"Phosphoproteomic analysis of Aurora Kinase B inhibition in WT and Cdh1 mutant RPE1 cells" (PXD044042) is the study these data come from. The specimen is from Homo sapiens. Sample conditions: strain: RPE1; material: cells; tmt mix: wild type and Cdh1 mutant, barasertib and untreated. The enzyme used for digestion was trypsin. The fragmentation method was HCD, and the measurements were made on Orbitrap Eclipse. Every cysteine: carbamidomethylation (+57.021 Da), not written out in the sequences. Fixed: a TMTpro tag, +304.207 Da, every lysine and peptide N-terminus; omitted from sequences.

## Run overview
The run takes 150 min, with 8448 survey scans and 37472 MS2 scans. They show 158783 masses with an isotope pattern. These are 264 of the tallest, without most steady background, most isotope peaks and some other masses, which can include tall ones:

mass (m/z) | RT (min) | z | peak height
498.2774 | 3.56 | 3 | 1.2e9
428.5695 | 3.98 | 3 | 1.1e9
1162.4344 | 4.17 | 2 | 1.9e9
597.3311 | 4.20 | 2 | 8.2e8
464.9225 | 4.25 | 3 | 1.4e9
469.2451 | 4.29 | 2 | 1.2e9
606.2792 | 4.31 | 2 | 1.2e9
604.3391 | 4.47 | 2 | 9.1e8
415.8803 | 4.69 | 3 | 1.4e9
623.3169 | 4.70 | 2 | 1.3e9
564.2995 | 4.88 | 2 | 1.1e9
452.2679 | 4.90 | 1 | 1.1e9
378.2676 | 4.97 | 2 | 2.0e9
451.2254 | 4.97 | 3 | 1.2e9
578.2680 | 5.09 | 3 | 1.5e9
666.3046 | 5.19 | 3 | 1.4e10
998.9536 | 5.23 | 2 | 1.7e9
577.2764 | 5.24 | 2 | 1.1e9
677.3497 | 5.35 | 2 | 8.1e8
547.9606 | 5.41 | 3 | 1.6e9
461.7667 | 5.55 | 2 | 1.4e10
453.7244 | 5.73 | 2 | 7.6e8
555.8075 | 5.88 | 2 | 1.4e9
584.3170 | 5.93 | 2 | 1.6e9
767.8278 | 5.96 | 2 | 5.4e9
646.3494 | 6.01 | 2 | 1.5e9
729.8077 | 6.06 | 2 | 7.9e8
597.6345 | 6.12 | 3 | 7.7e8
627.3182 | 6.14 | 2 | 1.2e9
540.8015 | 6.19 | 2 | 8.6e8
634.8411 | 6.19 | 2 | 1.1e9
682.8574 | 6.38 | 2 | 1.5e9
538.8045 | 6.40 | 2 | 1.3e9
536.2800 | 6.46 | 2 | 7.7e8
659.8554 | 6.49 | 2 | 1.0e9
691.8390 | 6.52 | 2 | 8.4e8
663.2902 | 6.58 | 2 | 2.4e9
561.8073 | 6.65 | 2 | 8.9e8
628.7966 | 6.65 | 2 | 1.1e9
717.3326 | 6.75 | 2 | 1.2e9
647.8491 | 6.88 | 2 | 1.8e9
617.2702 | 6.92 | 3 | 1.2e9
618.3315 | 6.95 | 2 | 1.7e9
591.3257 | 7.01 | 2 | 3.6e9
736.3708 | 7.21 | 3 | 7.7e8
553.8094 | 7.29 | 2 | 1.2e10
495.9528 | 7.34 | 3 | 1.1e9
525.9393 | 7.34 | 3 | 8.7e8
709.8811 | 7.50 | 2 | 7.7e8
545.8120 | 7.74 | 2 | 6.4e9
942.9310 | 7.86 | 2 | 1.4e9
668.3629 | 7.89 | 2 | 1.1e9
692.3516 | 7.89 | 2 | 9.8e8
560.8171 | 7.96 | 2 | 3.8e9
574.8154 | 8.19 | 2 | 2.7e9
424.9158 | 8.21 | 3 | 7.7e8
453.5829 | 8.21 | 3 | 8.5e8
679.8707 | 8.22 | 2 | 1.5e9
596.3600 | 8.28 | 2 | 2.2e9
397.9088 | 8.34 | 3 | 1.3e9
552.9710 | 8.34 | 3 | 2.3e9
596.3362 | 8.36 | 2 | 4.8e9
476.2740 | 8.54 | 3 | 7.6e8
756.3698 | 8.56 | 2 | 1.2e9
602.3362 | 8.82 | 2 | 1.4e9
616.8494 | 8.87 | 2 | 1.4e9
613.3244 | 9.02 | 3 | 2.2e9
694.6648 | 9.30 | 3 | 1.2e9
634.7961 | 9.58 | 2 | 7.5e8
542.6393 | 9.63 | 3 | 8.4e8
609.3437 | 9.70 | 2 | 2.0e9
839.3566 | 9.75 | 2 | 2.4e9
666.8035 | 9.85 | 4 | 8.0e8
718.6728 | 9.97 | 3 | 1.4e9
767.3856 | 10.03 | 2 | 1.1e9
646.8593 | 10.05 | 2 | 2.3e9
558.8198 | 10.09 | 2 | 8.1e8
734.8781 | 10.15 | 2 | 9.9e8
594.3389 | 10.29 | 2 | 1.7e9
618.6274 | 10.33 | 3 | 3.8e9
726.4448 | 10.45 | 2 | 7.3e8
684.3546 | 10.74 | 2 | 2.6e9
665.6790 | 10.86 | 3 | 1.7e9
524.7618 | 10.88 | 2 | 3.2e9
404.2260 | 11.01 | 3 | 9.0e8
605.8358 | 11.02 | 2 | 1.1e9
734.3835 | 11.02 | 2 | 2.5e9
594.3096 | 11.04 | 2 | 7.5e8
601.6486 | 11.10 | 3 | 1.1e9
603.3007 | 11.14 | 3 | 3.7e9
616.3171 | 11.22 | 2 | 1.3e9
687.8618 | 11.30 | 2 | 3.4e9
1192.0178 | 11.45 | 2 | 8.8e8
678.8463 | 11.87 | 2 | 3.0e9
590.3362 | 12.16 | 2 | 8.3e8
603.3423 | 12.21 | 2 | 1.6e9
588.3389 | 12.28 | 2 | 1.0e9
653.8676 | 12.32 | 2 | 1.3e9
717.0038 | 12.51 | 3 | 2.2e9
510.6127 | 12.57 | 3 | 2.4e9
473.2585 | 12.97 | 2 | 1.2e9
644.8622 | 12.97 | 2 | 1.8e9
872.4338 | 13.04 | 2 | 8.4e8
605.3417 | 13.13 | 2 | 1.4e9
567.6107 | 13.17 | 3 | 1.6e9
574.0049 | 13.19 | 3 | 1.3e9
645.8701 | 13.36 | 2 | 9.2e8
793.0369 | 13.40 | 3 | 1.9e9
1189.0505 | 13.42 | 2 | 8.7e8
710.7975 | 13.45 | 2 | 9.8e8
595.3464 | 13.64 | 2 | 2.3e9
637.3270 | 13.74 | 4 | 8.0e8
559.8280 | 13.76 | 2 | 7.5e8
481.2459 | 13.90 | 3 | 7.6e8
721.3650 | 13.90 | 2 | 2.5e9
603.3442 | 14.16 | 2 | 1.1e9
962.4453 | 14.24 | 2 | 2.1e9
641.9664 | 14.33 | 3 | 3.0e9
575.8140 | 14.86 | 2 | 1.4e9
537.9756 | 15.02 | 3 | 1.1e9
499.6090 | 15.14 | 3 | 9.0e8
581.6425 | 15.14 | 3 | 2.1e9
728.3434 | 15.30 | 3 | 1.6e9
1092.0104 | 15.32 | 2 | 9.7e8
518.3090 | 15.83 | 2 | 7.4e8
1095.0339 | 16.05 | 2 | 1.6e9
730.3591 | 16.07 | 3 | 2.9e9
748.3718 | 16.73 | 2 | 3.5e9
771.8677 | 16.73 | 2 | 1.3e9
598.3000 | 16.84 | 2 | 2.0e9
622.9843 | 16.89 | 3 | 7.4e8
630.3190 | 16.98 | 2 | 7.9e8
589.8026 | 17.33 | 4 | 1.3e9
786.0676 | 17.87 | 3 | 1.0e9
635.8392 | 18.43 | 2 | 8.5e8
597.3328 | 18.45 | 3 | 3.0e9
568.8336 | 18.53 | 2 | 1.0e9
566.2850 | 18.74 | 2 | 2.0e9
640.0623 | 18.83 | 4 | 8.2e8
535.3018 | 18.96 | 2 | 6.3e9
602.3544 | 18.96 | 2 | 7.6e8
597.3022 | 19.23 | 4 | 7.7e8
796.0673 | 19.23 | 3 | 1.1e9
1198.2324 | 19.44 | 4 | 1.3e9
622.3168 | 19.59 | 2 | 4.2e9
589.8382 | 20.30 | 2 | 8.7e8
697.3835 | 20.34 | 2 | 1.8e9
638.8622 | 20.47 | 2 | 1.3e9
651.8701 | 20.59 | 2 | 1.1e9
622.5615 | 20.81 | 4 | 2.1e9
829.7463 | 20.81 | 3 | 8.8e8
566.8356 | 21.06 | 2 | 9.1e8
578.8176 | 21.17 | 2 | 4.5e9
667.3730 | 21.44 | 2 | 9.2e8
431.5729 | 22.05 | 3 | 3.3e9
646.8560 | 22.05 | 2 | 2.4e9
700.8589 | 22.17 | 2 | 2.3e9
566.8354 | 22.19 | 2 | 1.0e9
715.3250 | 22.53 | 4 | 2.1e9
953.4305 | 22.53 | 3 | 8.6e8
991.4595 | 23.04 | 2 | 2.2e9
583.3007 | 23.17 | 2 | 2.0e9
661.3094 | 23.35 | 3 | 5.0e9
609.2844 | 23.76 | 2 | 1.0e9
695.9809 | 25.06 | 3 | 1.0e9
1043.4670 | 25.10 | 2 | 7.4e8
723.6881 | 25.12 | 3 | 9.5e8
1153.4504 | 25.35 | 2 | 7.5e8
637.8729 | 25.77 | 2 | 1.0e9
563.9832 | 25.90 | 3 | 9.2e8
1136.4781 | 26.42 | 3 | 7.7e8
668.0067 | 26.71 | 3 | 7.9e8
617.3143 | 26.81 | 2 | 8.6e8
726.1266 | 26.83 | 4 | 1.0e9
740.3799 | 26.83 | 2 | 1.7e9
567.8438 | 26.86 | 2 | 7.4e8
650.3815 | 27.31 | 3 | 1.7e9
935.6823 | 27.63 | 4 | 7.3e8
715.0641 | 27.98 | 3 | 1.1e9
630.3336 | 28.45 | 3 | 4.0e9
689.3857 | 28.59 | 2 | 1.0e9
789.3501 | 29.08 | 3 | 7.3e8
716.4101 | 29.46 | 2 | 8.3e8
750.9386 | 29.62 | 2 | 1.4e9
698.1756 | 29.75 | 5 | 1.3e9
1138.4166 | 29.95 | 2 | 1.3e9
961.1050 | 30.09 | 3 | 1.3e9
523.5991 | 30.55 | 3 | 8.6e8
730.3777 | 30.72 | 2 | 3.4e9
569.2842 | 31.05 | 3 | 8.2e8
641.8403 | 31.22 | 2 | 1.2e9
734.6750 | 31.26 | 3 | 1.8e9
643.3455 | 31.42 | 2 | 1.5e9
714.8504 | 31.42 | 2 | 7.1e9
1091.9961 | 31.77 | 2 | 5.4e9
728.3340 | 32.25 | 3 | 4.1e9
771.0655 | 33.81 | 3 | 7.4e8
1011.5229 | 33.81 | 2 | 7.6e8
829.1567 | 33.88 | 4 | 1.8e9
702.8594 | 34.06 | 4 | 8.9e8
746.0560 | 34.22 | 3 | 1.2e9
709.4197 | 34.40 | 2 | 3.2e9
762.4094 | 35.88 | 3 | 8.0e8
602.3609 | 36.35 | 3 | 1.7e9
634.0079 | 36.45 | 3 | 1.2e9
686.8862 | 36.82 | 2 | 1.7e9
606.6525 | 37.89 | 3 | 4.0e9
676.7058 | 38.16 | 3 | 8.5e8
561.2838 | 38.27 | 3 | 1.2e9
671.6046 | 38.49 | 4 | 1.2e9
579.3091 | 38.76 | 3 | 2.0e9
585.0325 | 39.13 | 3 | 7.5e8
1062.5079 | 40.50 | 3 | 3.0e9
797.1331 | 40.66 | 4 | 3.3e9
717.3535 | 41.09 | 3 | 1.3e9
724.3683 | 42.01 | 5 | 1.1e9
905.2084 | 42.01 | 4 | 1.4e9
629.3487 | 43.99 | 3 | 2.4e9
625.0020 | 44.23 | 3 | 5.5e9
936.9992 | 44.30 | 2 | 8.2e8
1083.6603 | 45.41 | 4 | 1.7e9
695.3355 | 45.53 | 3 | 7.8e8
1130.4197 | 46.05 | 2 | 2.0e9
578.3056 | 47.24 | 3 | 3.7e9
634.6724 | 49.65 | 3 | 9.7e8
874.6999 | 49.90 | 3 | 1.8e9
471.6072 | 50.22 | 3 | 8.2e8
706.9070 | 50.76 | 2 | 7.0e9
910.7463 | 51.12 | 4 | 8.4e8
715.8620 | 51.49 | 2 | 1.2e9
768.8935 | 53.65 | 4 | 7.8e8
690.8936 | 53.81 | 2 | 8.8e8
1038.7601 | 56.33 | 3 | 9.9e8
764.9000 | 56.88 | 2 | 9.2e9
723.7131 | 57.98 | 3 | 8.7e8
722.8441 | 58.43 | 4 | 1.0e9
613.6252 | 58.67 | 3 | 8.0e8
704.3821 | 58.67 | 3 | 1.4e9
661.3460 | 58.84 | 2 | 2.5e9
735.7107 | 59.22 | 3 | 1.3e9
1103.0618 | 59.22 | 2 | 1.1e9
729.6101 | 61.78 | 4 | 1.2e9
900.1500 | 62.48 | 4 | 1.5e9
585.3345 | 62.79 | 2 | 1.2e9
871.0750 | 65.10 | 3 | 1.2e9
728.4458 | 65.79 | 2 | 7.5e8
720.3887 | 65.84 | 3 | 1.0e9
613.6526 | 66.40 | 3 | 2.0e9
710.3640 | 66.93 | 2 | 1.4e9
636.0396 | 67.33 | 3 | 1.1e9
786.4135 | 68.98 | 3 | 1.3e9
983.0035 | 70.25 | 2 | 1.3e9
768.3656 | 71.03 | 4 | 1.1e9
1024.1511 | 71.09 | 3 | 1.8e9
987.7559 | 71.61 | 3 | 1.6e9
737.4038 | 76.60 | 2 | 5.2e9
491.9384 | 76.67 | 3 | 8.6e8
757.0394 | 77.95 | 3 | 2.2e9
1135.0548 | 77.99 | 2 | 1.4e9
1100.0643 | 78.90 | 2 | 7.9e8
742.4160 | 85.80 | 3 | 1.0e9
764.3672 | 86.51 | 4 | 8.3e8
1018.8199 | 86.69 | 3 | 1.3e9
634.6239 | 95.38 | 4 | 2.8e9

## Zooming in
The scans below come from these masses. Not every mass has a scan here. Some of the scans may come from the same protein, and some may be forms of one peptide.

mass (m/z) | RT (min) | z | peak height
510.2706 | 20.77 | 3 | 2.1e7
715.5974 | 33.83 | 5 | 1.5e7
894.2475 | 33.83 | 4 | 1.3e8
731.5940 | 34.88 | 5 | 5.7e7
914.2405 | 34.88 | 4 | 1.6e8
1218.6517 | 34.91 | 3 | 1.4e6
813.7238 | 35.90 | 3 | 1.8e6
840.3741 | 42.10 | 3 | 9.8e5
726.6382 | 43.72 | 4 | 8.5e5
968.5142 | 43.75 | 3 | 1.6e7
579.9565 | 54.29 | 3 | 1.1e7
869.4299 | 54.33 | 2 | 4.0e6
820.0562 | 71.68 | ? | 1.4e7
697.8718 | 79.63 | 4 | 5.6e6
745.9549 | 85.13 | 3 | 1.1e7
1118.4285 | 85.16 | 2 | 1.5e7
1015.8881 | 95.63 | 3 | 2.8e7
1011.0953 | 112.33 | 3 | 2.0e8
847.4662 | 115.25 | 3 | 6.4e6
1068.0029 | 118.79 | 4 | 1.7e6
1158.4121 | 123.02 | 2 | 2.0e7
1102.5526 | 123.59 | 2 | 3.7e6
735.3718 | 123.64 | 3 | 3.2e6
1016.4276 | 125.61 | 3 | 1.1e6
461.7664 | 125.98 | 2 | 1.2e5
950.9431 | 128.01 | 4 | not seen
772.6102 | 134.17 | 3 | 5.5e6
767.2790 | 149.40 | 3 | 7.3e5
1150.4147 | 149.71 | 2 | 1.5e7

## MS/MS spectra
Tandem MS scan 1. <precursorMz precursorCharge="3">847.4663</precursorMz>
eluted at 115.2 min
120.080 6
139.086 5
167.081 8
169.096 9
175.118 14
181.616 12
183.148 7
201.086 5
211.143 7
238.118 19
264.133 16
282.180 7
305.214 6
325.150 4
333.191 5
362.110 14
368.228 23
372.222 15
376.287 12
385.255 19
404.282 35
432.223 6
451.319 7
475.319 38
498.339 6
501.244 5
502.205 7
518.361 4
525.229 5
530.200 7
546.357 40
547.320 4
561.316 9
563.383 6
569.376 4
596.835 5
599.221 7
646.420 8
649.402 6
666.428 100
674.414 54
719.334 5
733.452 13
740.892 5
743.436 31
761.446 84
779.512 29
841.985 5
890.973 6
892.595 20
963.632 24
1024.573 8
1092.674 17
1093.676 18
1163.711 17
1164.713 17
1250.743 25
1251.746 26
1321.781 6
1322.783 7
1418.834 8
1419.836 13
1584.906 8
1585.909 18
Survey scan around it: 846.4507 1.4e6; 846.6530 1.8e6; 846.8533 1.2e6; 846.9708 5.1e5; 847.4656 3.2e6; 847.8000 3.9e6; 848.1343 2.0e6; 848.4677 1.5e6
Top candidate: VAAQSPPS(ph)PASAEALLPALPLR
Confidence: 85%
Lower-ranked matches: VAAQS(ph)PPSPASAEALLPALPLR (prob. 15%)
Peak identities, taking the likeliest candidate: {"169.096": "int. PA", "175.118": "y1", "183.148": "int. LP-CO", "201.086": "int. AE", "211.143": "int. LP", "282.180": "int. LPA", "305.214": "intact tag", "362.110": "int. PPS(ph)", "368.228": "y3-NH3", "376.287": "a1", "385.255": "y3", "404.282": "b1", "475.319": "b2", "498.339": "y4", "518.361": "a3", "530.200": "int. PPS(ph)PA", "546.357": "b3", "569.376": "y5", "646.420": "a4", "649.402": "y6-NH3", "666.428": "y6", "674.414": "b4", "733.452": "a5", "743.436": "b5-H2O", "761.446": "b5", "779.512": "y7", "892.595": "y8", "963.632": "y9", "1024.573": "b8-H3PO4", "1092.674": "y10", "1093.676": "y10 iso1", "1163.711": "y11", "1164.713": "y11 iso1", "1250.743": "y12", "1251.746": "y12 iso1", "1321.781": "y13", "1322.783": "y13 iso1", "1418.834": "y14", "1419.836": "y14 iso1", "1584.906": "y16-H3PO4"}

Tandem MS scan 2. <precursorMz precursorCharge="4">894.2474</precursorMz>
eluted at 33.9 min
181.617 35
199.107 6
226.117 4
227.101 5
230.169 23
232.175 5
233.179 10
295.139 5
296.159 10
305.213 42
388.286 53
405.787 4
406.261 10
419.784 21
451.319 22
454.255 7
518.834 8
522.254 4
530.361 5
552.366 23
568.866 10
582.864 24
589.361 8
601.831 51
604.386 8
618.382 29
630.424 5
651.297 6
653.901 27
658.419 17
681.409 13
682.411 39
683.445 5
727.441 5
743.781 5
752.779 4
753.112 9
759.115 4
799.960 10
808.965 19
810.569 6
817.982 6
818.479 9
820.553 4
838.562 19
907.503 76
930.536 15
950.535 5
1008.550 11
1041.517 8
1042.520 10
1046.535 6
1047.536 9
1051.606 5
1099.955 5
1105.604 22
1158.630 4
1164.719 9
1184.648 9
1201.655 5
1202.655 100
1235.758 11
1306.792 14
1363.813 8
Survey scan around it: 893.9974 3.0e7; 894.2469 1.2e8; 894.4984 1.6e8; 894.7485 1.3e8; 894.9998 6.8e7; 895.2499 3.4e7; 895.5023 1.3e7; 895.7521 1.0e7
Top candidate: TKPTQAAGPSS(ph)PQKPPTPEETK
Confidence: 85%
Lower-ranked matches: TKPTQAAGPS(ph)SPQKPPTPEETK (prob. 15%)
Peak identities, taking the likeliest candidate: {"199.107": "int. PT", "226.117": "int. PQ", "227.101": "int. PE", "296.159": "int. PPT", "305.213": "intact tag", "406.261": "b1", "419.784": "b2^2", "451.319": "y1", "454.255": "y5^2", "518.834": "b4^2", "522.254": "int. PPTPE", "530.361": "int. KP", "552.366": "y2", "582.864": "b5^2", "601.831": "y8^2", "618.382": "b6^2", "651.297": "int. PPTPEE", "653.901": "b7^2", "658.419": "int. PQK", "681.409": "y3", "682.411": "b8^2", "808.965": "b11-H3PO4^2", "810.569": "a2", "817.982": "y9^2", "818.479": "y9^2 iso1", "820.553": "b2-H2O", "838.562": "b2", "907.503": "y5", "930.536": "y11^2", "1008.550": "y6", "1105.604": "y7", "1164.719": "b5", "1184.648": "y8-H2O", "1202.655": "y8", "1235.758": "b6", "1306.792": "b7", "1363.813": "b8"}

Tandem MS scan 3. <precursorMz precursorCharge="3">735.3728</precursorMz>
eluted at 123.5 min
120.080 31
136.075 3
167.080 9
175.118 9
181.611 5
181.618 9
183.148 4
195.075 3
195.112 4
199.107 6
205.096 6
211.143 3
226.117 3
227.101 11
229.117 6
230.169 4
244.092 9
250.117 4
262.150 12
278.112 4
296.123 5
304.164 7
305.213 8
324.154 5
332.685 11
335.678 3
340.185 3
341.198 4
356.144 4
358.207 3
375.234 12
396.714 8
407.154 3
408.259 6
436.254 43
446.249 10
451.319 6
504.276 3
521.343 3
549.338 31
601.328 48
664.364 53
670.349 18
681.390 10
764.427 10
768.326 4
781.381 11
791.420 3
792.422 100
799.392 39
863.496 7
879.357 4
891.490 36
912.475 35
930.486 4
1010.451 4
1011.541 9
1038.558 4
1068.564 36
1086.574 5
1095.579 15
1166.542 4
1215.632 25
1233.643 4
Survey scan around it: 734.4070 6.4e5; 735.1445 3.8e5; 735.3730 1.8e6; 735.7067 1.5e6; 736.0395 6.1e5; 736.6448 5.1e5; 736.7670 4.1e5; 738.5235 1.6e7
Top candidate: MIDQVFGVLES(ph)PELSR
Confidence: 99%
Lower-ranked matches: n/a
Peak identities: {"120.080": "imm. F", "175.118": "y1", "199.107": "int. PE-CO", "205.096": "int. FG", "227.101": "int. PE", "229.117": "int. ID", "244.092": "int. DQ", "262.150": "y2", "304.164": "int. VFG", "305.213": "intact tag", "335.678": "y6-H3PO4^2", "340.185": "int. PEL", "358.207": "y3-NH3", "375.234": "y3", "408.259": "a1", "436.254": "b1", "504.276": "y4", "521.343": "a2", "549.338": "b2", "601.328": "y5", "664.364": "b3", "670.349": "y6-H3PO4", "764.427": "a4", "768.326": "y6", "792.422": "b4", "799.392": "y7-H3PO4", "863.496": "a5", "879.357": "y7-H2O", "891.490": "b5", "912.475": "y8-H3PO4", "1010.451": "y8", "1011.541": "y9-H3PO4", "1038.558": "b6", "1068.564": "y10-H3PO4", "1095.579": "b7", "1166.542": "y10", "1215.632": "y11-H3PO4"}

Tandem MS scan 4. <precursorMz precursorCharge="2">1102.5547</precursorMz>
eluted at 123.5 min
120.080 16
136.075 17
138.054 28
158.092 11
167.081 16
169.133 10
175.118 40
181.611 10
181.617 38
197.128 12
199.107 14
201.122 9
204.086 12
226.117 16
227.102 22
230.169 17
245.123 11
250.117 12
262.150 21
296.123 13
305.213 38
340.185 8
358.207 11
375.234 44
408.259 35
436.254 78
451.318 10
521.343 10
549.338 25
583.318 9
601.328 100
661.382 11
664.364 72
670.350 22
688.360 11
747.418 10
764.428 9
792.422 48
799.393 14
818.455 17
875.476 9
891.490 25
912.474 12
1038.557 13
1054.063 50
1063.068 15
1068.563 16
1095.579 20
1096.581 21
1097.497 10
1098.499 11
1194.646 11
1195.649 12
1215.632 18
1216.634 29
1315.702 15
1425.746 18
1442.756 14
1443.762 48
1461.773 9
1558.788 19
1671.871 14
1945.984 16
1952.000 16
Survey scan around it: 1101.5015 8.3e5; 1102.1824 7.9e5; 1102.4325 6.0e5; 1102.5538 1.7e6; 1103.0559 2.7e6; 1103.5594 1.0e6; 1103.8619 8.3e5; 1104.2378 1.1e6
The same neutral mass as scan 3, at another charge and at about the same time. The peaks in common include that scan's b4, b5, b6, b7, y1, y2, y3 and y5.
Top candidate: MIDQVFGVLES(ph)PELSR
Confidence: 99%
Lower-ranked matches: n/a
Peak identities: {"120.080": "imm. F", "158.092": "y1-NH3", "175.118": "y1", "199.107": "int. PE-CO", "201.122": "int. LS", "227.102": "int. PE", "245.123": "y2-NH3", "262.150": "y2", "305.213": "intact tag", "340.185": "int. PEL", "358.207": "y3-NH3", "375.234": "y3", "408.259": "a1", "436.254": "b1", "521.343": "a2", "549.338": "b2", "583.318": "y5-H2O", "601.328": "y5", "664.364": "b3", "670.350": "y6-H3PO4", "764.428": "a4", "792.422": "b4", "799.393": "y7-H3PO4", "891.490": "b5", "912.474": "y8-H3PO4", "1038.557": "b6", "1068.563": "y10-H3PO4", "1095.579": "b7", "1096.581": "b7 iso1", "1194.646": "b8", "1195.649": "b8 iso1", "1215.632": "y11-H3PO4", "1442.756": "y13-H3PO4"}

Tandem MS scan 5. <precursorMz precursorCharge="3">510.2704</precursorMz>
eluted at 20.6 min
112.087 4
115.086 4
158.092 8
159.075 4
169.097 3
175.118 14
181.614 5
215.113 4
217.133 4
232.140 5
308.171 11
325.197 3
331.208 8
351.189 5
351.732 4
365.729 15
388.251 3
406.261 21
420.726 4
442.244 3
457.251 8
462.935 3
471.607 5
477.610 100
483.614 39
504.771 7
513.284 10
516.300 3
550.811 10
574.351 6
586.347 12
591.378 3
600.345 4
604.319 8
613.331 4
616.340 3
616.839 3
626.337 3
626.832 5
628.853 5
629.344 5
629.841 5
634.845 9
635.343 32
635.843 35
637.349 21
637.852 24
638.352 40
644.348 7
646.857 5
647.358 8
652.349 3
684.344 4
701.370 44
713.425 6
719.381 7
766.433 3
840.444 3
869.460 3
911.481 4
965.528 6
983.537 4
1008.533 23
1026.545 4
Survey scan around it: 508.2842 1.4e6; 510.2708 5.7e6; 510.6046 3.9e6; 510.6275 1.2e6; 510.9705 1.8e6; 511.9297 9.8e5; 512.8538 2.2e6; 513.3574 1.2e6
Top candidate: TPARPFGS(ph)VGR
Confidence: 99%
Lower-ranked matches: n/a
Peak identities: {"112.087": "imm. R-NH3", "158.092": "y1-NH3", "169.097": "int. PA", "175.118": "y1", "215.113": "y2-NH3", "232.140": "y2", "325.197": "int. PAR", "331.208": "y3", "351.189": "y7-H3PO4^2", "365.729": "b4^2", "406.261": "b1", "457.251": "y5-H3PO4", "477.610": "precursor-H3PO4^3", "513.284": "y10-H3PO4^2", "516.300": "b7^2", "550.811": "b8-H3PO4^2", "574.351": "b3", "600.345": "b9-H3PO4^2", "604.319": "y6-H3PO4", "626.337": "int. PARPFG", "628.853": "b10-H3PO4^2", "701.370": "y7-H3PO4", "713.425": "b4-NH3"}

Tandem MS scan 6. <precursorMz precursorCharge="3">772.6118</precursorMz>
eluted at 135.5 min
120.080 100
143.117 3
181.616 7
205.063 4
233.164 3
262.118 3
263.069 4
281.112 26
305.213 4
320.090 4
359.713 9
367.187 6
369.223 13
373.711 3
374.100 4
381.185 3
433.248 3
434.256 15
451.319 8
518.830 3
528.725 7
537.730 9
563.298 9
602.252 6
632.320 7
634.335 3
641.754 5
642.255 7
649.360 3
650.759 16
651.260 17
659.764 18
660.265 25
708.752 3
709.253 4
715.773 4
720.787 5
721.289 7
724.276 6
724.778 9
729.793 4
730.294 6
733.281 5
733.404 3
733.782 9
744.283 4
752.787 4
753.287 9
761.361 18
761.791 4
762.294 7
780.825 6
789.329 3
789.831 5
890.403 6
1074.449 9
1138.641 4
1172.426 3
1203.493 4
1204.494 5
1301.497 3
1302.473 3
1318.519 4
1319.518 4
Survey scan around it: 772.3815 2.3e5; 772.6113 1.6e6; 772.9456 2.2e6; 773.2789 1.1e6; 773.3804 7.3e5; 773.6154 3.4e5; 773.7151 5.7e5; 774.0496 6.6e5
Top candidate: EES(ph)EES(ph)DEDM(ox)GFGLFD
Confidence: 99%
Lower-ranked matches: n/a
Peak identities: {"120.080": "imm. F", "262.118": "int. GFG", "281.112": "y2", "305.213": "intact tag", "320.090": "int. DM(ox)G", "434.256": "b1", "563.298": "b2", "632.320": "b3-H3PO4", "730.294": "b3", "761.361": "b4-H3PO4", "890.403": "b5-H3PO4", "1172.426": "b7-H3PO4", "1301.497": "b8-H3PO4"}

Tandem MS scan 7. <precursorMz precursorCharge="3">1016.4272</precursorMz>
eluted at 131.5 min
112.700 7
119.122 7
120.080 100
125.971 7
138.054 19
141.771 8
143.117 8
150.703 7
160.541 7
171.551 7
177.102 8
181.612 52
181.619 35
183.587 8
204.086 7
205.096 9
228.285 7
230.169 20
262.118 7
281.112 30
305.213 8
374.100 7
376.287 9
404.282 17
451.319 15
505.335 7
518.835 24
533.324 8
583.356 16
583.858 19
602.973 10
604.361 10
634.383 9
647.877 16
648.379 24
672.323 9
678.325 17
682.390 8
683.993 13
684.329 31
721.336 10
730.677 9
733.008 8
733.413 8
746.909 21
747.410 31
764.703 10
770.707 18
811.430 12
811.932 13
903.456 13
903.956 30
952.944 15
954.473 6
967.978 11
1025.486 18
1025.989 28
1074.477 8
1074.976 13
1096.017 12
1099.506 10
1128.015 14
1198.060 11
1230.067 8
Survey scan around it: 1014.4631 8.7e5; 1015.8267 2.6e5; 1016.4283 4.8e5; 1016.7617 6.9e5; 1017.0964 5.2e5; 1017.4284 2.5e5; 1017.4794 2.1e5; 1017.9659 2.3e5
Top candidate: VEAKEES(ph)EES(ph)DEDM(ox)GFGLFD
Confidence: 99%
Lower-ranked matches: n/a
Peak identities: {"120.080": "imm. F", "262.118": "int. GFG", "281.112": "y2", "305.213": "intact tag", "376.287": "a1", "404.282": "b1", "518.835": "b4^2", "533.324": "b2", "583.356": "b5^2", "583.858": "b5^2 iso1", "604.361": "b3", "647.877": "b6^2", "648.379": "b6^2 iso1", "682.390": "b7-H3PO4^2", "746.909": "b8-H3PO4^2", "747.410": "b8-H3PO4^2 iso1", "811.430": "b9-H3PO4^2", "811.932": "b9-H3PO4^2 iso1", "1074.477": "b13-H3PO4^2", "1074.976": "b13-H3PO4^2 iso1"}

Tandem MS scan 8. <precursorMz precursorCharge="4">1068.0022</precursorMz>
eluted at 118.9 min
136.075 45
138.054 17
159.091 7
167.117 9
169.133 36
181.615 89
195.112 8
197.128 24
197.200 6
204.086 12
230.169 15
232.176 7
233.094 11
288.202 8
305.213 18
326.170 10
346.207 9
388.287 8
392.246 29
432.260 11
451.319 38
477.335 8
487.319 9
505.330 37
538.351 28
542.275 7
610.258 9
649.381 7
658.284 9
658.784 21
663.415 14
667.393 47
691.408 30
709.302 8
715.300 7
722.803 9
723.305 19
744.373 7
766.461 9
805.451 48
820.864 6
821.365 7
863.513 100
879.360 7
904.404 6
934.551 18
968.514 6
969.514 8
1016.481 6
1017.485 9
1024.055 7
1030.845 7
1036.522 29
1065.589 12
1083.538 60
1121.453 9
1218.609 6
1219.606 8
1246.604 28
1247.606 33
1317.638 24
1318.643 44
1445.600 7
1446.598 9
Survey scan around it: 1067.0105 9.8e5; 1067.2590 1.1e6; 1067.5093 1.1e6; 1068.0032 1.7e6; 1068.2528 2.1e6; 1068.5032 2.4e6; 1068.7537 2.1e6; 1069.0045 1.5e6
Top candidate: SLWNYDYAPPPPPEQCLS(ph)DDEITMMAPVESK
Confidence: 60%
Lower-ranked matches: SLWNYDYAPPPPPEQCLSDDEIT(ph)MMAPVESK (prob. 40%)
Peak identities, taking the likeliest candidate: {"136.075": "imm. Y", "159.091": "imm. W", "167.117": "int. PP-CO", "169.133": "int. PV-CO", "195.112": "int. PP", "197.128": "int. PV", "233.094": "int. TM", "305.213": "intact tag", "326.170": "int. PVE", "392.246": "b1", "432.260": "y5^2", "451.319": "y1", "477.335": "a2", "487.319": "b2-H2O", "505.330": "b2", "538.351": "y2", "649.381": "y3-H2O", "663.415": "a3", "667.393": "y3", "691.408": "b3", "766.461": "y4", "805.451": "b4", "863.513": "y5", "934.551": "y6", "968.514": "b5", "969.514": "b5 iso1", "1065.589": "y7", "1083.538": "b6", "1218.609": "a7", "1219.606": "a7 iso1", "1246.604": "b7", "1247.606": "b7 iso1", "1317.638": "b8"}

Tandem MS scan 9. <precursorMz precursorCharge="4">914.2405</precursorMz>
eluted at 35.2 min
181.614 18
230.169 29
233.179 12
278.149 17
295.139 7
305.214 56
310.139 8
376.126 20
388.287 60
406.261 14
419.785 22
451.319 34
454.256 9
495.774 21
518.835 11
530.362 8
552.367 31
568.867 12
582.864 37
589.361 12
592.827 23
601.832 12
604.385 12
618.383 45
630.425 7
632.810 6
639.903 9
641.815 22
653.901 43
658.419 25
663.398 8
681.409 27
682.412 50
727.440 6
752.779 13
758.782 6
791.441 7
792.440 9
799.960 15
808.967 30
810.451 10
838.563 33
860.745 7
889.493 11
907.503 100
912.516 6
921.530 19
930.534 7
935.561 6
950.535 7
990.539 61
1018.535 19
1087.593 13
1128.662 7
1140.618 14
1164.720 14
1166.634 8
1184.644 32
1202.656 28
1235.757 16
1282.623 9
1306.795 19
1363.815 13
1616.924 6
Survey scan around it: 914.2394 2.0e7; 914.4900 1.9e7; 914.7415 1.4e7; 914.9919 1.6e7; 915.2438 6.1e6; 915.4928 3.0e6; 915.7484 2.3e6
Relative to scan 2, this peptide measures about 79.97 Da heavier. Recurring here: that scan's b7^2, b8, b8^2, y1, y2, y3, y5 and y5^2. Shifted by that mass, divided by the ion's charge: scan 2's y8 to 1282.623, y8^2 to 641.815.
Top candidate: TKPTQAAGPSS(ph)PQKPPT(ph)PEETK
Confidence: 85%
Lower-ranked matches: TKPTQAAGPS(ph)SPQKPPT(ph)PEETK (prob. 10%)
Peak identities, taking the likeliest candidate: {"305.214": "intact tag", "376.126": "int. PPT(ph)", "406.261": "b1", "419.785": "b2^2", "451.319": "y1", "454.256": "y5^2", "495.774": "y6-H3PO4^2", "518.835": "b4^2", "530.362": "int. KP", "552.367": "y2", "582.864": "b5^2", "592.827": "y8-H3PO4^2", "618.383": "b6^2", "632.810": "y8-H2O^2", "641.815": "y8^2", "653.901": "b7^2", "658.419": "int. PQK", "663.398": "y3-H2O", "681.409": "y3", "682.412": "b8^2", "791.441": "b14^3", "792.440": "y4-H2O", "808.967": "b11-H3PO4^2", "810.451": "y4", "838.563": "b2", "889.493": "y5-H2O", "907.503": "y5", "990.539": "y6-H3PO4", "1087.593": "y7-H3PO4", "1164.720": "b5", "1184.644": "y8-H3PO4", "1235.757": "b6", "1282.623": "y8", "1306.795": "b7", "1363.815": "b8", "1616.924": "b11-H3PO4"}

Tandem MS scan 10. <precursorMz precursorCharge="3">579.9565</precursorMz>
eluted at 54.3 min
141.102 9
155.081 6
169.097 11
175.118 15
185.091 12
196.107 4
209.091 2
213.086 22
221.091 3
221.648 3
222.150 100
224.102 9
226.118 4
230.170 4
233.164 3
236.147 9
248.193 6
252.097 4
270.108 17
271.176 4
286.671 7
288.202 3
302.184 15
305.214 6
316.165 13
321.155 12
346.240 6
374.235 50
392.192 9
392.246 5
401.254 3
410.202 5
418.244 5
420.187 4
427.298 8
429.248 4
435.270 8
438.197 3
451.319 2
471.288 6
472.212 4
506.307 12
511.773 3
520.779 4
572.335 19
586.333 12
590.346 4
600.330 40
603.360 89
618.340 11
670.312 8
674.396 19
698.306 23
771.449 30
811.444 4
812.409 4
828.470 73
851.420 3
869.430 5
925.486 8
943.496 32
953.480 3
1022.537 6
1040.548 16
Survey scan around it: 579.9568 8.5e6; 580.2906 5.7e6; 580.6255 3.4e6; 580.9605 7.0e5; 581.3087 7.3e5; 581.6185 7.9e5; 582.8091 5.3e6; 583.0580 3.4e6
Top candidate: S(ph)PEPDGPAPAFLR
Confidence: 99%
Lower-ranked matches: n/a
Peak identities: {"141.102": "int. PA-CO", "155.081": "int. GP", "169.097": "int. PA", "175.118": "y1", "185.091": "int. PD-CO", "213.086": "int. PD", "226.118": "int. GPA", "270.108": "int. PDG", "271.176": "y2-NH3", "288.202": "y2", "302.184": "y5^2", "305.214": "intact tag", "316.165": "int. PAF", "418.244": "y3-NH3", "429.248": "int. PAFL", "435.270": "y3", "438.197": "int. PDGPA", "471.288": "b2-H3PO4", "472.212": "b1", "506.307": "y4", "511.773": "y10-H2O^2", "520.779": "y10^2", "586.333": "y5-NH3", "600.330": "b3-H3PO4", "603.360": "y5", "670.312": "a3", "674.396": "y6", "698.306": "b3", "771.449": "y7", "811.444": "y8-NH3", "812.409": "b5-H3PO4", "828.470": "y8", "869.430": "b6-H3PO4", "925.486": "y9-H2O", "943.496": "y9", "1022.537": "y10-H2O", "1040.548": "y10"}

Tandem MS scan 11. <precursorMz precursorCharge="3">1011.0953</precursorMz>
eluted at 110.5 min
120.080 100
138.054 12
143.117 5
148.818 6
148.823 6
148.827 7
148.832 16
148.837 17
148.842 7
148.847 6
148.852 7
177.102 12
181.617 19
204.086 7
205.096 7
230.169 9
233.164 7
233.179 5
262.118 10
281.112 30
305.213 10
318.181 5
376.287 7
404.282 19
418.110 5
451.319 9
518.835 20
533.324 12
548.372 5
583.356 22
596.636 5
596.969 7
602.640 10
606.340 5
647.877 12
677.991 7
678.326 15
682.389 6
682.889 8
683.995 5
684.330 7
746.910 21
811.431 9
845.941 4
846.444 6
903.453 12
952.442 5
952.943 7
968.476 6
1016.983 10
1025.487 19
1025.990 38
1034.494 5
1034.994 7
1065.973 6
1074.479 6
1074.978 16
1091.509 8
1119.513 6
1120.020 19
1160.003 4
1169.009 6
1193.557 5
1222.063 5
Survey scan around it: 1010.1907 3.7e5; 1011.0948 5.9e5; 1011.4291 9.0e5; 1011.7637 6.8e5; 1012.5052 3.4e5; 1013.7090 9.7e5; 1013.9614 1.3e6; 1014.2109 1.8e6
Relative to scan 7, this peptide measures about 16.00 Da lighter. The peaks in common include scan 7's b1, b2, b4^2, b5^2, b6^2 and y2.
Top candidate: VEAKEES(ph)EES(ph)DEDMGFGLFD
Confidence: 99%
Lower-ranked matches: n/a
Peak identities: {"120.080": "imm. F", "262.118": "int. GFG", "281.112": "y2", "305.213": "intact tag", "318.181": "int. FGL", "376.287": "a1", "404.282": "b1", "518.835": "b4^2", "533.324": "b2", "583.356": "b5^2", "647.877": "b6^2", "682.389": "b7-H3PO4^2", "682.889": "b7-H3PO4^2 iso1", "746.910": "b8-H3PO4^2", "811.431": "b9-H3PO4^2", "952.442": "b11-H3PO4^2", "952.943": "b11-H3PO4^2 iso1", "1074.479": "b13-H3PO4^2"}

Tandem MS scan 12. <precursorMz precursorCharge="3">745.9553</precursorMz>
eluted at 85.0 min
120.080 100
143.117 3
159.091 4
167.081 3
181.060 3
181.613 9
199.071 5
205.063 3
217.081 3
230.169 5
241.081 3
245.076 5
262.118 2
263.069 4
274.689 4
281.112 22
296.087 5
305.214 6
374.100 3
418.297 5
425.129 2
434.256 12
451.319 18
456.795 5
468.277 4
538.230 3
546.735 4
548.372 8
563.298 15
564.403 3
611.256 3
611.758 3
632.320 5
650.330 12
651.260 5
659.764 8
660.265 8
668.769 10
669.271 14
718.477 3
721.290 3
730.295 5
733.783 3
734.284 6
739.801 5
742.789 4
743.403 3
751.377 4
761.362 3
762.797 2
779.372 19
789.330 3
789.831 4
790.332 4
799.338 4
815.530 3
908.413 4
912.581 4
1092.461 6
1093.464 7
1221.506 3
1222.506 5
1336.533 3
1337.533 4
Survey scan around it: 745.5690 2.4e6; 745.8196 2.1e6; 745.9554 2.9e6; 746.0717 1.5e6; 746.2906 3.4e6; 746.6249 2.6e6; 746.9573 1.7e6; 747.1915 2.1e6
Relative to scan 6, the neutral mass is about 79.97 Da lighter. Recurring here: scan 6's b1, b2 and y2. Moved by the same mass: scan 6's b3 to 650.330.
Top candidate: EESEES(ph)DEDM(ox)GFGLFD
Confidence: 99%
Lower-ranked matches: n/a
Peak identities: {"120.080": "imm. F", "199.071": "int. ES-H2O", "205.063": "int. M(ox)G", "217.081": "int. ES", "245.076": "int. DE", "262.118": "int. GFG", "263.069": "int. DM(ox)", "281.112": "y2", "305.214": "intact tag", "434.256": "b1", "563.298": "b2", "632.320": "b3-H2O", "650.330": "b3", "751.377": "a4", "761.362": "b4-H2O", "779.372": "b4", "908.413": "b5", "1092.461": "b7-H3PO4", "1093.464": "b7-H3PO4 iso1", "1221.506": "b8-H3PO4", "1222.506": "b8-H3PO4 iso1", "1336.533": "b9-H3PO4", "1337.533": "b9-H3PO4 iso1"}

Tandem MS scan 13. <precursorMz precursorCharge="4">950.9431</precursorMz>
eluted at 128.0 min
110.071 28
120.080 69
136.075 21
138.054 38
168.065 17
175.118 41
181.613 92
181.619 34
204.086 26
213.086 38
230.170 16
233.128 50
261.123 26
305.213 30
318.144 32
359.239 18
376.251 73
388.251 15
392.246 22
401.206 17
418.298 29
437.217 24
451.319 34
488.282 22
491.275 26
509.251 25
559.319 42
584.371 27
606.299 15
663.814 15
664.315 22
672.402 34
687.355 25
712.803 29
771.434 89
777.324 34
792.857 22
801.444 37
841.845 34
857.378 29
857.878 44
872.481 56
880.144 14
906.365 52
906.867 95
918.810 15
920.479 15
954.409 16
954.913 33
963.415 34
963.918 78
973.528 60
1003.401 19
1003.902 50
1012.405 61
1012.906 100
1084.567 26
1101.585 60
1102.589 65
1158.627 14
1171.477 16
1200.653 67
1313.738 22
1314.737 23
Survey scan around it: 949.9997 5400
Top candidate: APGPRDT(ph)DDDEEEPDPYGFIVQTAEIAEIAR
Confidence: 99%
Lower-ranked matches: n/a
Peak identities: {"120.080": "imm. F", "136.075": "imm. Y", "175.118": "y1", "213.086": "int. PD", "233.128": "int. PY-CO", "261.123": "int. PY", "305.213": "intact tag", "318.144": "int. PYG", "359.239": "y3", "376.251": "b1", "392.246": "b5^2", "488.282": "y4", "491.275": "b7-H3PO4^2", "559.319": "y5", "606.299": "b9-H3PO4^2", "663.814": "b10-H3PO4^2", "664.315": "b10-H3PO4^2 iso1", "672.402": "y6", "712.803": "b10^2", "777.324": "b11^2", "792.857": "b12-H3PO4^2", "801.444": "y7", "841.845": "b12^2", "857.378": "b13-H3PO4^2", "857.878": "b13-H3PO4^2 iso1", "872.481": "y8", "906.365": "b13^2", "906.867": "b13^2 iso1", "963.415": "b15-H3PO4^2", "963.918": "b15-H3PO4^2 iso1", "973.528": "y9", "1003.401": "b15-H2O^2", "1012.405": "b15^2", "1012.906": "b15^2 iso1", "1084.567": "y10-NH3", "1101.585": "y10", "1102.589": "y10 iso1", "1200.653": "y11", "1313.738": "y12", "1314.737": "y12 iso1"}

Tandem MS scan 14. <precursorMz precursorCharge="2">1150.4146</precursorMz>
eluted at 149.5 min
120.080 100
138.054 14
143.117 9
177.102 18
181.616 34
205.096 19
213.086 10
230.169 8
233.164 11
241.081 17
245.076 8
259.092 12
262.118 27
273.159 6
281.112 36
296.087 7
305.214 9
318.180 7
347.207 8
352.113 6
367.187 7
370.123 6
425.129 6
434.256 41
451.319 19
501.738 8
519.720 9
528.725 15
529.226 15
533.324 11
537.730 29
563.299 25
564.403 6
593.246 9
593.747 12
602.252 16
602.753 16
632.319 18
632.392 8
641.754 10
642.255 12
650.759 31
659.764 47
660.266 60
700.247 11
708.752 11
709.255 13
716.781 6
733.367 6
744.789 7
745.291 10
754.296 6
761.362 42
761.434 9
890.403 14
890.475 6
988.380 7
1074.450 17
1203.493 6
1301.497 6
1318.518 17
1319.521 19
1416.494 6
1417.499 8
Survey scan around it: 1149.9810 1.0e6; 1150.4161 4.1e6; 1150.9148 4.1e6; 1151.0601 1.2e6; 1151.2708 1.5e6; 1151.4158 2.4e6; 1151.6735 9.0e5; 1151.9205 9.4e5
Against scan 6, the neutral mass is about 16.00 Da lighter. Recurring here: that scan's b1, b2 and y2.
Top candidate: EES(ph)EES(ph)DEDMGFGLFD
Confidence: 99%
Lower-ranked matches: n/a
Peak identities: {"120.080": "imm. F", "262.118": "int. GFG", "281.112": "y2", "305.214": "intact tag", "318.180": "int. FGL", "434.256": "b1", "563.299": "b2", "632.319": "b3-H3PO4", "761.362": "b4-H3PO4", "890.403": "b5-H3PO4", "988.380": "b5", "1301.497": "b8-H3PO4", "1416.494": "b9-H3PO4", "1417.499": "b9-H3PO4 iso1"}

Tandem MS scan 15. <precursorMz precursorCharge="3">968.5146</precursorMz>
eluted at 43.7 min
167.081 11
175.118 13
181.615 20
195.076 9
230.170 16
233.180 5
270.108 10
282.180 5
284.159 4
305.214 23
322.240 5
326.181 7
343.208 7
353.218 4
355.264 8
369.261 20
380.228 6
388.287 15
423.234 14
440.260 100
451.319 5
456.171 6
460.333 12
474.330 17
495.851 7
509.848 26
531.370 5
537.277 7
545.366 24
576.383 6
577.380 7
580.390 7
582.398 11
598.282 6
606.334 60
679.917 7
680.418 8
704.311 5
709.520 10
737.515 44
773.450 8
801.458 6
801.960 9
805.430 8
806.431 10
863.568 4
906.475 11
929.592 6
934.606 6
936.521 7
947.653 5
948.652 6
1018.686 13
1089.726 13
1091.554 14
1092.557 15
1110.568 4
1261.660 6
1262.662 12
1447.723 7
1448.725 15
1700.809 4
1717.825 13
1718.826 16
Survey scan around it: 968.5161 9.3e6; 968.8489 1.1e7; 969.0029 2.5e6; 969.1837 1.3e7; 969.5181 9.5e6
Top candidate: KPLAAPGDGEGLGQTAQPS(ph)PPAR
Confidence: 99%
Lower-ranked matches: n/a
Peak identities: {"175.118": "y1", "270.108": "int. PGD", "282.180": "int. PLA", "305.214": "intact tag", "326.181": "y3-NH3", "343.208": "y3", "353.218": "int. PLAA", "369.261": "b1^2", "423.234": "y4-NH3", "440.260": "y4", "456.171": "int. PGDGE", "474.330": "b3^2", "509.848": "b4^2", "545.366": "b5^2", "606.334": "y6-H3PO4", "679.917": "b8^2", "680.418": "b8^2 iso1", "704.311": "y6", "709.520": "a1", "737.515": "b1", "801.458": "b11^2", "801.960": "b11^2 iso1", "805.430": "y8-H3PO4", "906.475": "y9-H3PO4", "947.653": "b3", "948.652": "b3 iso1", "1018.686": "b4", "1089.726": "b5", "1091.554": "y11-H3PO4", "1092.557": "y11-H3PO4 iso1", "1261.660": "y13-H3PO4", "1447.723": "y15-H3PO4"}

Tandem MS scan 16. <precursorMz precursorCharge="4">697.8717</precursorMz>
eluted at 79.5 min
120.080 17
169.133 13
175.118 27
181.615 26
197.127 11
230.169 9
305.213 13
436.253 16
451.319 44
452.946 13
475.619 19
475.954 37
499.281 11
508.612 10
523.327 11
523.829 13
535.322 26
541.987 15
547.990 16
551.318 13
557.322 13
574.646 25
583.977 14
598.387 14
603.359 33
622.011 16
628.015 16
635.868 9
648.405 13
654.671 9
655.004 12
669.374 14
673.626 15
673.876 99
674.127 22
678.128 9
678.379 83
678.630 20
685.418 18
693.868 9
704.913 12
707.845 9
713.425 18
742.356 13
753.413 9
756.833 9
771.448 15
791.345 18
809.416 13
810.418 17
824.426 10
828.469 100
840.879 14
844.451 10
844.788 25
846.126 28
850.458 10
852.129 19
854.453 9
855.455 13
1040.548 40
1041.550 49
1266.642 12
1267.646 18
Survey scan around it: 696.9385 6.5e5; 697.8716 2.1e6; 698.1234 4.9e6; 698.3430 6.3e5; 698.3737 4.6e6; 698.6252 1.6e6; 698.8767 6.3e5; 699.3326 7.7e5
Compared with scan 10, this peptide measures about 1050.61 Da heavier. Shared peaks include scan 10's y1, y5, y7, y8 and y10.
Top candidate: MVIQLRPGRS(ph)PEPDGPAPAFLR
Confidence: 90%
Lower-ranked matches: n/a
Peak identities: {"120.080": "imm. F", "175.118": "y1", "305.213": "intact tag", "436.253": "b1", "523.327": "b6^2", "523.829": "b6^2 iso1", "535.322": "b2", "603.359": "y5", "648.405": "b3", "771.448": "y7", "828.469": "y8", "1040.548": "y10", "1041.550": "y10 iso1", "1266.642": "y12", "1267.646": "y12 iso1"}

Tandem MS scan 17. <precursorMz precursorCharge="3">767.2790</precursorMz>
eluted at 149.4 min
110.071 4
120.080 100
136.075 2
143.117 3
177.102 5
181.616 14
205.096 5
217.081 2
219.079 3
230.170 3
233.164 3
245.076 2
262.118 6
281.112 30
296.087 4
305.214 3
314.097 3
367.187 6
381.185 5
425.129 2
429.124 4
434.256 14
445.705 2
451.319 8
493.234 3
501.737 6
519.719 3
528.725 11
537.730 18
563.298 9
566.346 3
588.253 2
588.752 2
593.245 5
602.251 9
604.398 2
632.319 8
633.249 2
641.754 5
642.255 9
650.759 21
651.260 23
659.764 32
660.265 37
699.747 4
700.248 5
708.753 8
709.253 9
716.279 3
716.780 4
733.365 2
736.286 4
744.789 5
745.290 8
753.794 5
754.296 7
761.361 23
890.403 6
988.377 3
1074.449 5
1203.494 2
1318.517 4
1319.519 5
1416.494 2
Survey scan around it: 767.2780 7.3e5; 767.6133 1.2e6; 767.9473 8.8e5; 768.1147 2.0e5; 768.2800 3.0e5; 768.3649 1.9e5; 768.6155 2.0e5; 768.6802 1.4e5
The same neutral mass as scan 14, at another charge and at about the same time. Shared peaks include scan 14's b1, b2, b5 and y2.
Top candidate: EES(ph)EES(ph)DEDMGFGLFD
Confidence: 90%
Lower-ranked matches: n/a
Peak identities: {"120.080": "imm. F", "262.118": "int. GFG", "281.112": "y2", "305.214": "intact tag", "434.256": "b1", "563.298": "b2", "632.319": "b3-H3PO4", "761.361": "b4-H3PO4", "890.403": "b5-H3PO4", "988.377": "b5", "1416.494": "b9-H3PO4"}

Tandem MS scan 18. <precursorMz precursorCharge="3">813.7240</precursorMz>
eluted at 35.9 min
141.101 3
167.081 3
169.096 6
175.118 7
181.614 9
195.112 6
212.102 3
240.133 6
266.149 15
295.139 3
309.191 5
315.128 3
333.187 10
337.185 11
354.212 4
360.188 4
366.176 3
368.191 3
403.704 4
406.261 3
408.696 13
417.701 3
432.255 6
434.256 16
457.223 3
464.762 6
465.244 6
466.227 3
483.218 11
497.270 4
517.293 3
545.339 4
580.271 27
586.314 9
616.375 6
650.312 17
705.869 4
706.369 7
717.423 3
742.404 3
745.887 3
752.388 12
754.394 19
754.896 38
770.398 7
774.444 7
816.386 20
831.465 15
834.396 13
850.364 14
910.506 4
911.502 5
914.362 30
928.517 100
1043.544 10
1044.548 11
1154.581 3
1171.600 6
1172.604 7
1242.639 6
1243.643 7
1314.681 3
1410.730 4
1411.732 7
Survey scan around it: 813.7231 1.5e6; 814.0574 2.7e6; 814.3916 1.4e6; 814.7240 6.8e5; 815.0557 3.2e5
Top candidate: EM(ox)S(ph)PSPPAAQDPGGTALVSAR
Confidence: 95%
Lower-ranked matches: EM(ox)SPS(ph)PPAAQDPGGTALVSAR (prob. 5%)
Peak identities, taking the likeliest candidate: {"141.101": "int. PA-CO", "169.096": "int. PA", "175.118": "y1", "195.112": "int. PP", "212.102": "int. PGG", "240.133": "int. PAA", "266.149": "int. PPA", "315.128": "int. AQD", "333.187": "y3", "337.185": "int. PPAA", "368.191": "int. PAAQ", "406.261": "a1", "432.255": "y4", "434.256": "b1", "464.762": "y10^2", "465.244": "int. PPAAQ", "483.218": "int. PAAQD", "497.270": "int. PGGTAL", "517.293": "b2-CH4SO", "545.339": "y5", "580.271": "int. PPAAQD", "616.375": "y6", "650.312": "b3-H3PO4", "705.869": "y15^2", "717.423": "y7", "745.887": "y16-NH3^2", "754.394": "y16^2", "774.444": "y8", "831.465": "y9", "834.396": "b5-H3PO4", "910.506": "y10-H2O", "914.362": "b5-H2O", "928.517": "y10", "1043.544": "y11", "1044.548": "y11 iso1", "1154.581": "y12-NH3", "1171.600": "y12", "1172.604": "y12 iso1", "1242.639": "y13", "1243.643": "y13 iso1", "1410.730": "y15"}

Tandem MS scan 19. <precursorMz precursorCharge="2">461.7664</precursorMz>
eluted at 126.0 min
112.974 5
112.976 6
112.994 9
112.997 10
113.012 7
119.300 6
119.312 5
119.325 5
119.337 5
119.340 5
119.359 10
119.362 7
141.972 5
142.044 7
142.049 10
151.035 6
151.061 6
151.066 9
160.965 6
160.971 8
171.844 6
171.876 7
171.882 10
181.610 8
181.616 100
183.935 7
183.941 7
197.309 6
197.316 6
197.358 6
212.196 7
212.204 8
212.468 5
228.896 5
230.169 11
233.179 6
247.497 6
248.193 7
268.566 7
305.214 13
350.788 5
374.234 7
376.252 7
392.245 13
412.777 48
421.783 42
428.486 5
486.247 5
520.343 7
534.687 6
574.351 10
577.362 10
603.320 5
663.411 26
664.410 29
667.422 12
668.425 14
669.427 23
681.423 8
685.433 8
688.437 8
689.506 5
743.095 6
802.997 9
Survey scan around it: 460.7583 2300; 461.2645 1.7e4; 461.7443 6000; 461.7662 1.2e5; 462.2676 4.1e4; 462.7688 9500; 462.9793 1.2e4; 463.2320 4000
Top candidate: no confident match

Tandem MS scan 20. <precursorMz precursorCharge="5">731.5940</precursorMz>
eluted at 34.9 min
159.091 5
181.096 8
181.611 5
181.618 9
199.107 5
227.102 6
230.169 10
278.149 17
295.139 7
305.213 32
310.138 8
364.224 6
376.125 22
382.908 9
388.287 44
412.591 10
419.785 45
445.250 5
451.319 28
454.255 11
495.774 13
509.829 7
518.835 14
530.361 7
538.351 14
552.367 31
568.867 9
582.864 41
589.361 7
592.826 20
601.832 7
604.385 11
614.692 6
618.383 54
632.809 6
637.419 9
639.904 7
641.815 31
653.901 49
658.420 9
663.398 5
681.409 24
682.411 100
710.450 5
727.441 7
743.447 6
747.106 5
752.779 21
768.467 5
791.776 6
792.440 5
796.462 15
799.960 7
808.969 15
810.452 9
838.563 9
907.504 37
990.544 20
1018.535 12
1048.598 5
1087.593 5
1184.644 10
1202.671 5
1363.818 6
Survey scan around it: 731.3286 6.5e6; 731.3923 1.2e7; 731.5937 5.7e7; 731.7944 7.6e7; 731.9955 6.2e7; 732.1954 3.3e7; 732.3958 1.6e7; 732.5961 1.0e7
Same neutral mass as scan 9, at another charge and at about the same time. Shared peaks include that scan's b8^2, y1, y2, y3, y4, y5, y5^2 and y8^2.
Top candidate: TKPTQAAGPSS(ph)PQKPPT(ph)PEETK
Confidence: 80%
Lower-ranked matches: TKPTQAAGPS(ph)SPQKPPT(ph)PEETK (prob. 20%)
Peak identities, taking the likeliest candidate: {"181.096": "int. PT-H2O", "199.107": "int. PT", "227.102": "int. PE", "305.213": "intact tag", "376.125": "int. PPT(ph)", "419.785": "b2^2", "445.250": "y5-H2O^2", "451.319": "y1", "454.255": "y5^2", "495.774": "y6-H3PO4^2", "509.829": "b4-H2O^2", "518.835": "b4^2", "530.361": "int. KP", "552.367": "y2", "582.864": "b5^2", "592.826": "y8-H3PO4^2", "618.383": "b6^2", "632.809": "y8-H2O^2", "641.815": "y8^2", "653.901": "b7^2", "658.420": "int. PQK", "663.398": "y3-H2O", "681.409": "y3", "682.411": "b8^2", "792.440": "y4-H2O", "808.969": "b11-H3PO4^2", "810.452": "y4", "838.563": "b2", "907.504": "y5", "990.544": "y6-H3PO4", "1087.593": "y7-H3PO4", "1184.644": "y8-H3PO4", "1363.818": "b8"}

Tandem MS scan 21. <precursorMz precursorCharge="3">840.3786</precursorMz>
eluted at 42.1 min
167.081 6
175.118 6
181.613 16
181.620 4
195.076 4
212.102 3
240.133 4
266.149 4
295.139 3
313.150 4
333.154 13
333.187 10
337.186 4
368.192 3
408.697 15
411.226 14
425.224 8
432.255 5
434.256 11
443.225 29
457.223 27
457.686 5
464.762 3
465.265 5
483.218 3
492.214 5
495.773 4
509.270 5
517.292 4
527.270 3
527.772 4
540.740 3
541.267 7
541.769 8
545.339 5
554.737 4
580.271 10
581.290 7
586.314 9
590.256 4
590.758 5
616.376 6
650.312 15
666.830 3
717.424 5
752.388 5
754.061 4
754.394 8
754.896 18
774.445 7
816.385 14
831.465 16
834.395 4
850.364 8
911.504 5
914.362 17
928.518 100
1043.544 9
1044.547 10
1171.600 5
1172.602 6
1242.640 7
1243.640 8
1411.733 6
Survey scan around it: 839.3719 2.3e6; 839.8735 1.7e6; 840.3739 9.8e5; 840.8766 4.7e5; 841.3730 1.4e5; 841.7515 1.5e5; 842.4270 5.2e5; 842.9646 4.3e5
Relative to scan 18, this peptide measures about 79.96 Da heavier. Recurring here: scan 18's y8, y9, y10, y10^2, y11, y12, y13 and y16^2.
Top candidate: EM(ox)S(ph)PS(ph)PPAAQDPGGTALVSAR
Confidence: 99%
Lower-ranked matches: n/a
Peak identities: {"175.118": "y1", "212.102": "int. PGG", "240.133": "int. PAA", "266.149": "int. PPA", "313.150": "int. PGGT", "333.187": "y3", "337.186": "int. PPAA", "368.192": "int. PAAQ", "432.255": "y4", "434.256": "b1", "464.762": "y10^2", "483.218": "int. PAAQD", "517.292": "b2-CH4SO", "545.339": "y5", "580.271": "int. PPAAQD", "581.290": "b2", "616.376": "y6", "650.312": "b3-H3PO4", "717.424": "y7", "754.394": "y16^2", "774.445": "y8", "831.465": "y9", "914.362": "b5-H3PO4", "928.518": "y10", "1043.544": "y11", "1044.547": "y11 iso1", "1171.600": "y12", "1172.602": "y12 iso1", "1242.640": "y13", "1243.640": "y13 iso1"}

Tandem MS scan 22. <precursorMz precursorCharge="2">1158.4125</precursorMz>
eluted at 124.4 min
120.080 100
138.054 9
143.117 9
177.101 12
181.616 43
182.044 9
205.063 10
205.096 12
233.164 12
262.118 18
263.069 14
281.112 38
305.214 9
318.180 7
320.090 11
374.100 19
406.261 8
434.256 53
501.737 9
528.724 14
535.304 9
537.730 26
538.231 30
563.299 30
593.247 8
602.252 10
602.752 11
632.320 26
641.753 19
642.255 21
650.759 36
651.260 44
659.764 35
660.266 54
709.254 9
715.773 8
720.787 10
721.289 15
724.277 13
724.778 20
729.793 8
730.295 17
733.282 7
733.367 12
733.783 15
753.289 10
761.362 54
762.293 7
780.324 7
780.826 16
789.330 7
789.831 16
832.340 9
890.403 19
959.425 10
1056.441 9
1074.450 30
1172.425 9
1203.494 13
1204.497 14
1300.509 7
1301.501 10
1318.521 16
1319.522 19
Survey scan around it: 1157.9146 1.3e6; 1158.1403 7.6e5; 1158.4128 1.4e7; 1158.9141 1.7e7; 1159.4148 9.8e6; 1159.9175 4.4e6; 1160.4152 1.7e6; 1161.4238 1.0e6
Same neutral mass as scan 6, at another charge, but 11 min earlier. Shared peaks include scan 6's b1, b2, b3 and y2.
Top candidate: EES(ph)EES(ph)DEDM(ox)GFGLFD
Confidence: 90%
Lower-ranked matches: n/a
Peak identities: {"120.080": "imm. F", "262.118": "int. GFG", "281.112": "y2", "305.214": "intact tag", "318.180": "int. FGL", "320.090": "int. DM(ox)G", "406.261": "a1", "434.256": "b1", "535.304": "a2", "563.299": "b2", "632.320": "b3-H3PO4", "730.295": "b3", "761.362": "b4-H3PO4", "890.403": "b5-H3PO4", "1172.425": "b7-H3PO4"}

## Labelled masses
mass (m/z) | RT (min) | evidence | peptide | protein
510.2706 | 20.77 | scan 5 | TPARPFGS(ph)VGR | CEP170B
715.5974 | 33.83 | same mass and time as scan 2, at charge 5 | TKPTQAAGPSS(ph)PQKPPTPEETK (site uncertain) | XRCC1
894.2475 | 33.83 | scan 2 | TKPTQAAGPSS(ph)PQKPPTPEETK (site uncertain) | XRCC1
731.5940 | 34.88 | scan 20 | TKPTQAAGPSS(ph)PQKPPT(ph)PEETK (site uncertain) | XRCC1
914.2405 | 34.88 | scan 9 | TKPTQAAGPSS(ph)PQKPPT(ph)PEETK (site uncertain) | XRCC1
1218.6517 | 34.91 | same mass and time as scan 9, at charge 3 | TKPTQAAGPSS(ph)PQKPPT(ph)PEETK (site uncertain) | XRCC1
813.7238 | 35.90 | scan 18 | EM(ox)S(ph)PSPPAAQDPGGTALVSAR (site uncertain) | CEP170B
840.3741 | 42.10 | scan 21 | EM(ox)S(ph)PS(ph)PPAAQDPGGTALVSAR | CEP170B
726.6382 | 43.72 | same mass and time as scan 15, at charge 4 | KPLAAPGDGEGLGQTAQPS(ph)PPAR | CEP170B
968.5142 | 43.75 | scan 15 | KPLAAPGDGEGLGQTAQPS(ph)PPAR | CEP170B
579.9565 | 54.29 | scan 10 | S(ph)PEPDGPAPAFLR | CEP170B
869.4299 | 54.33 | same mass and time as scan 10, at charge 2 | S(ph)PEPDGPAPAFLR | CEP170B
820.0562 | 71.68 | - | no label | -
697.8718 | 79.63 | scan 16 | MVIQLRPGRS(ph)PEPDGPAPAFLR | CEP170B
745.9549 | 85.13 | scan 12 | EESEES(ph)DEDM(ox)GFGLFD | RPLP0 (or a close relative)
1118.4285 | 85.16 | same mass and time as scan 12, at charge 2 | EESEES(ph)DEDM(ox)GFGLFD | RPLP0 (or a close relative)
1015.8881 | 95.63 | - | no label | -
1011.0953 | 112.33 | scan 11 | VEAKEES(ph)EES(ph)DEDMGFGLFD | RPLP0 (or a close relative)
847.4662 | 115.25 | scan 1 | VAAQSPPS(ph)PASAEALLPALPLR (site uncertain) | CEP170B
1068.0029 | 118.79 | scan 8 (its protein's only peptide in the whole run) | SLWNYDYAPPPPPEQCLS(ph)DDEITMMAPVESK (site uncertain) | TAF1 (rests on one peptide)
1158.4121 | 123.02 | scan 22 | EES(ph)EES(ph)DEDM(ox)GFGLFD | RPLP0 (or a close relative)
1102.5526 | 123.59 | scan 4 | MIDQVFGVLES(ph)PELSR | CEP170B
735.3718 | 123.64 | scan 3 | MIDQVFGVLES(ph)PELSR | CEP170B
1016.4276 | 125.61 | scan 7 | VEAKEES(ph)EES(ph)DEDM(ox)GFGLFD | RPLP0 (or a close relative)
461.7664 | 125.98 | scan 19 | no label | -
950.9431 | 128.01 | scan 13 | APGPRDT(ph)DDDEEEPDPYGFIVQTAEIAEIAR | CEP170B
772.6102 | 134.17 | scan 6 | EES(ph)EES(ph)DEDM(ox)GFGLFD | RPLP0 (or a close relative)
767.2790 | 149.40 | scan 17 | EES(ph)EES(ph)DEDMGFGLFD | RPLP0 (or a close relative)
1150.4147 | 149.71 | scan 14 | EES(ph)EES(ph)DEDMGFGLFD | RPLP0 (or a close relative)

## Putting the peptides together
- Scans 1, 3, 4, 5, 10, 13, 15, 16, 18 and 21: 8 peptides of Centrosomal protein of 170 kDa protein B (CEP170B, Q9Y4F5). These scans cover residues 485-495, 587-602, 811-833, 844-865, 984-1004, 1298-1328 and 1541-1562 of its 1589 residues.
- Scans 6, 7, 11, 12, 14, 17 and 22: 2 peptides of Large ribosomal subunit protein uL10 (RPLP0, P05388). These scans cover residues 298-317 of its 317 residues. Each could also come from a close relative.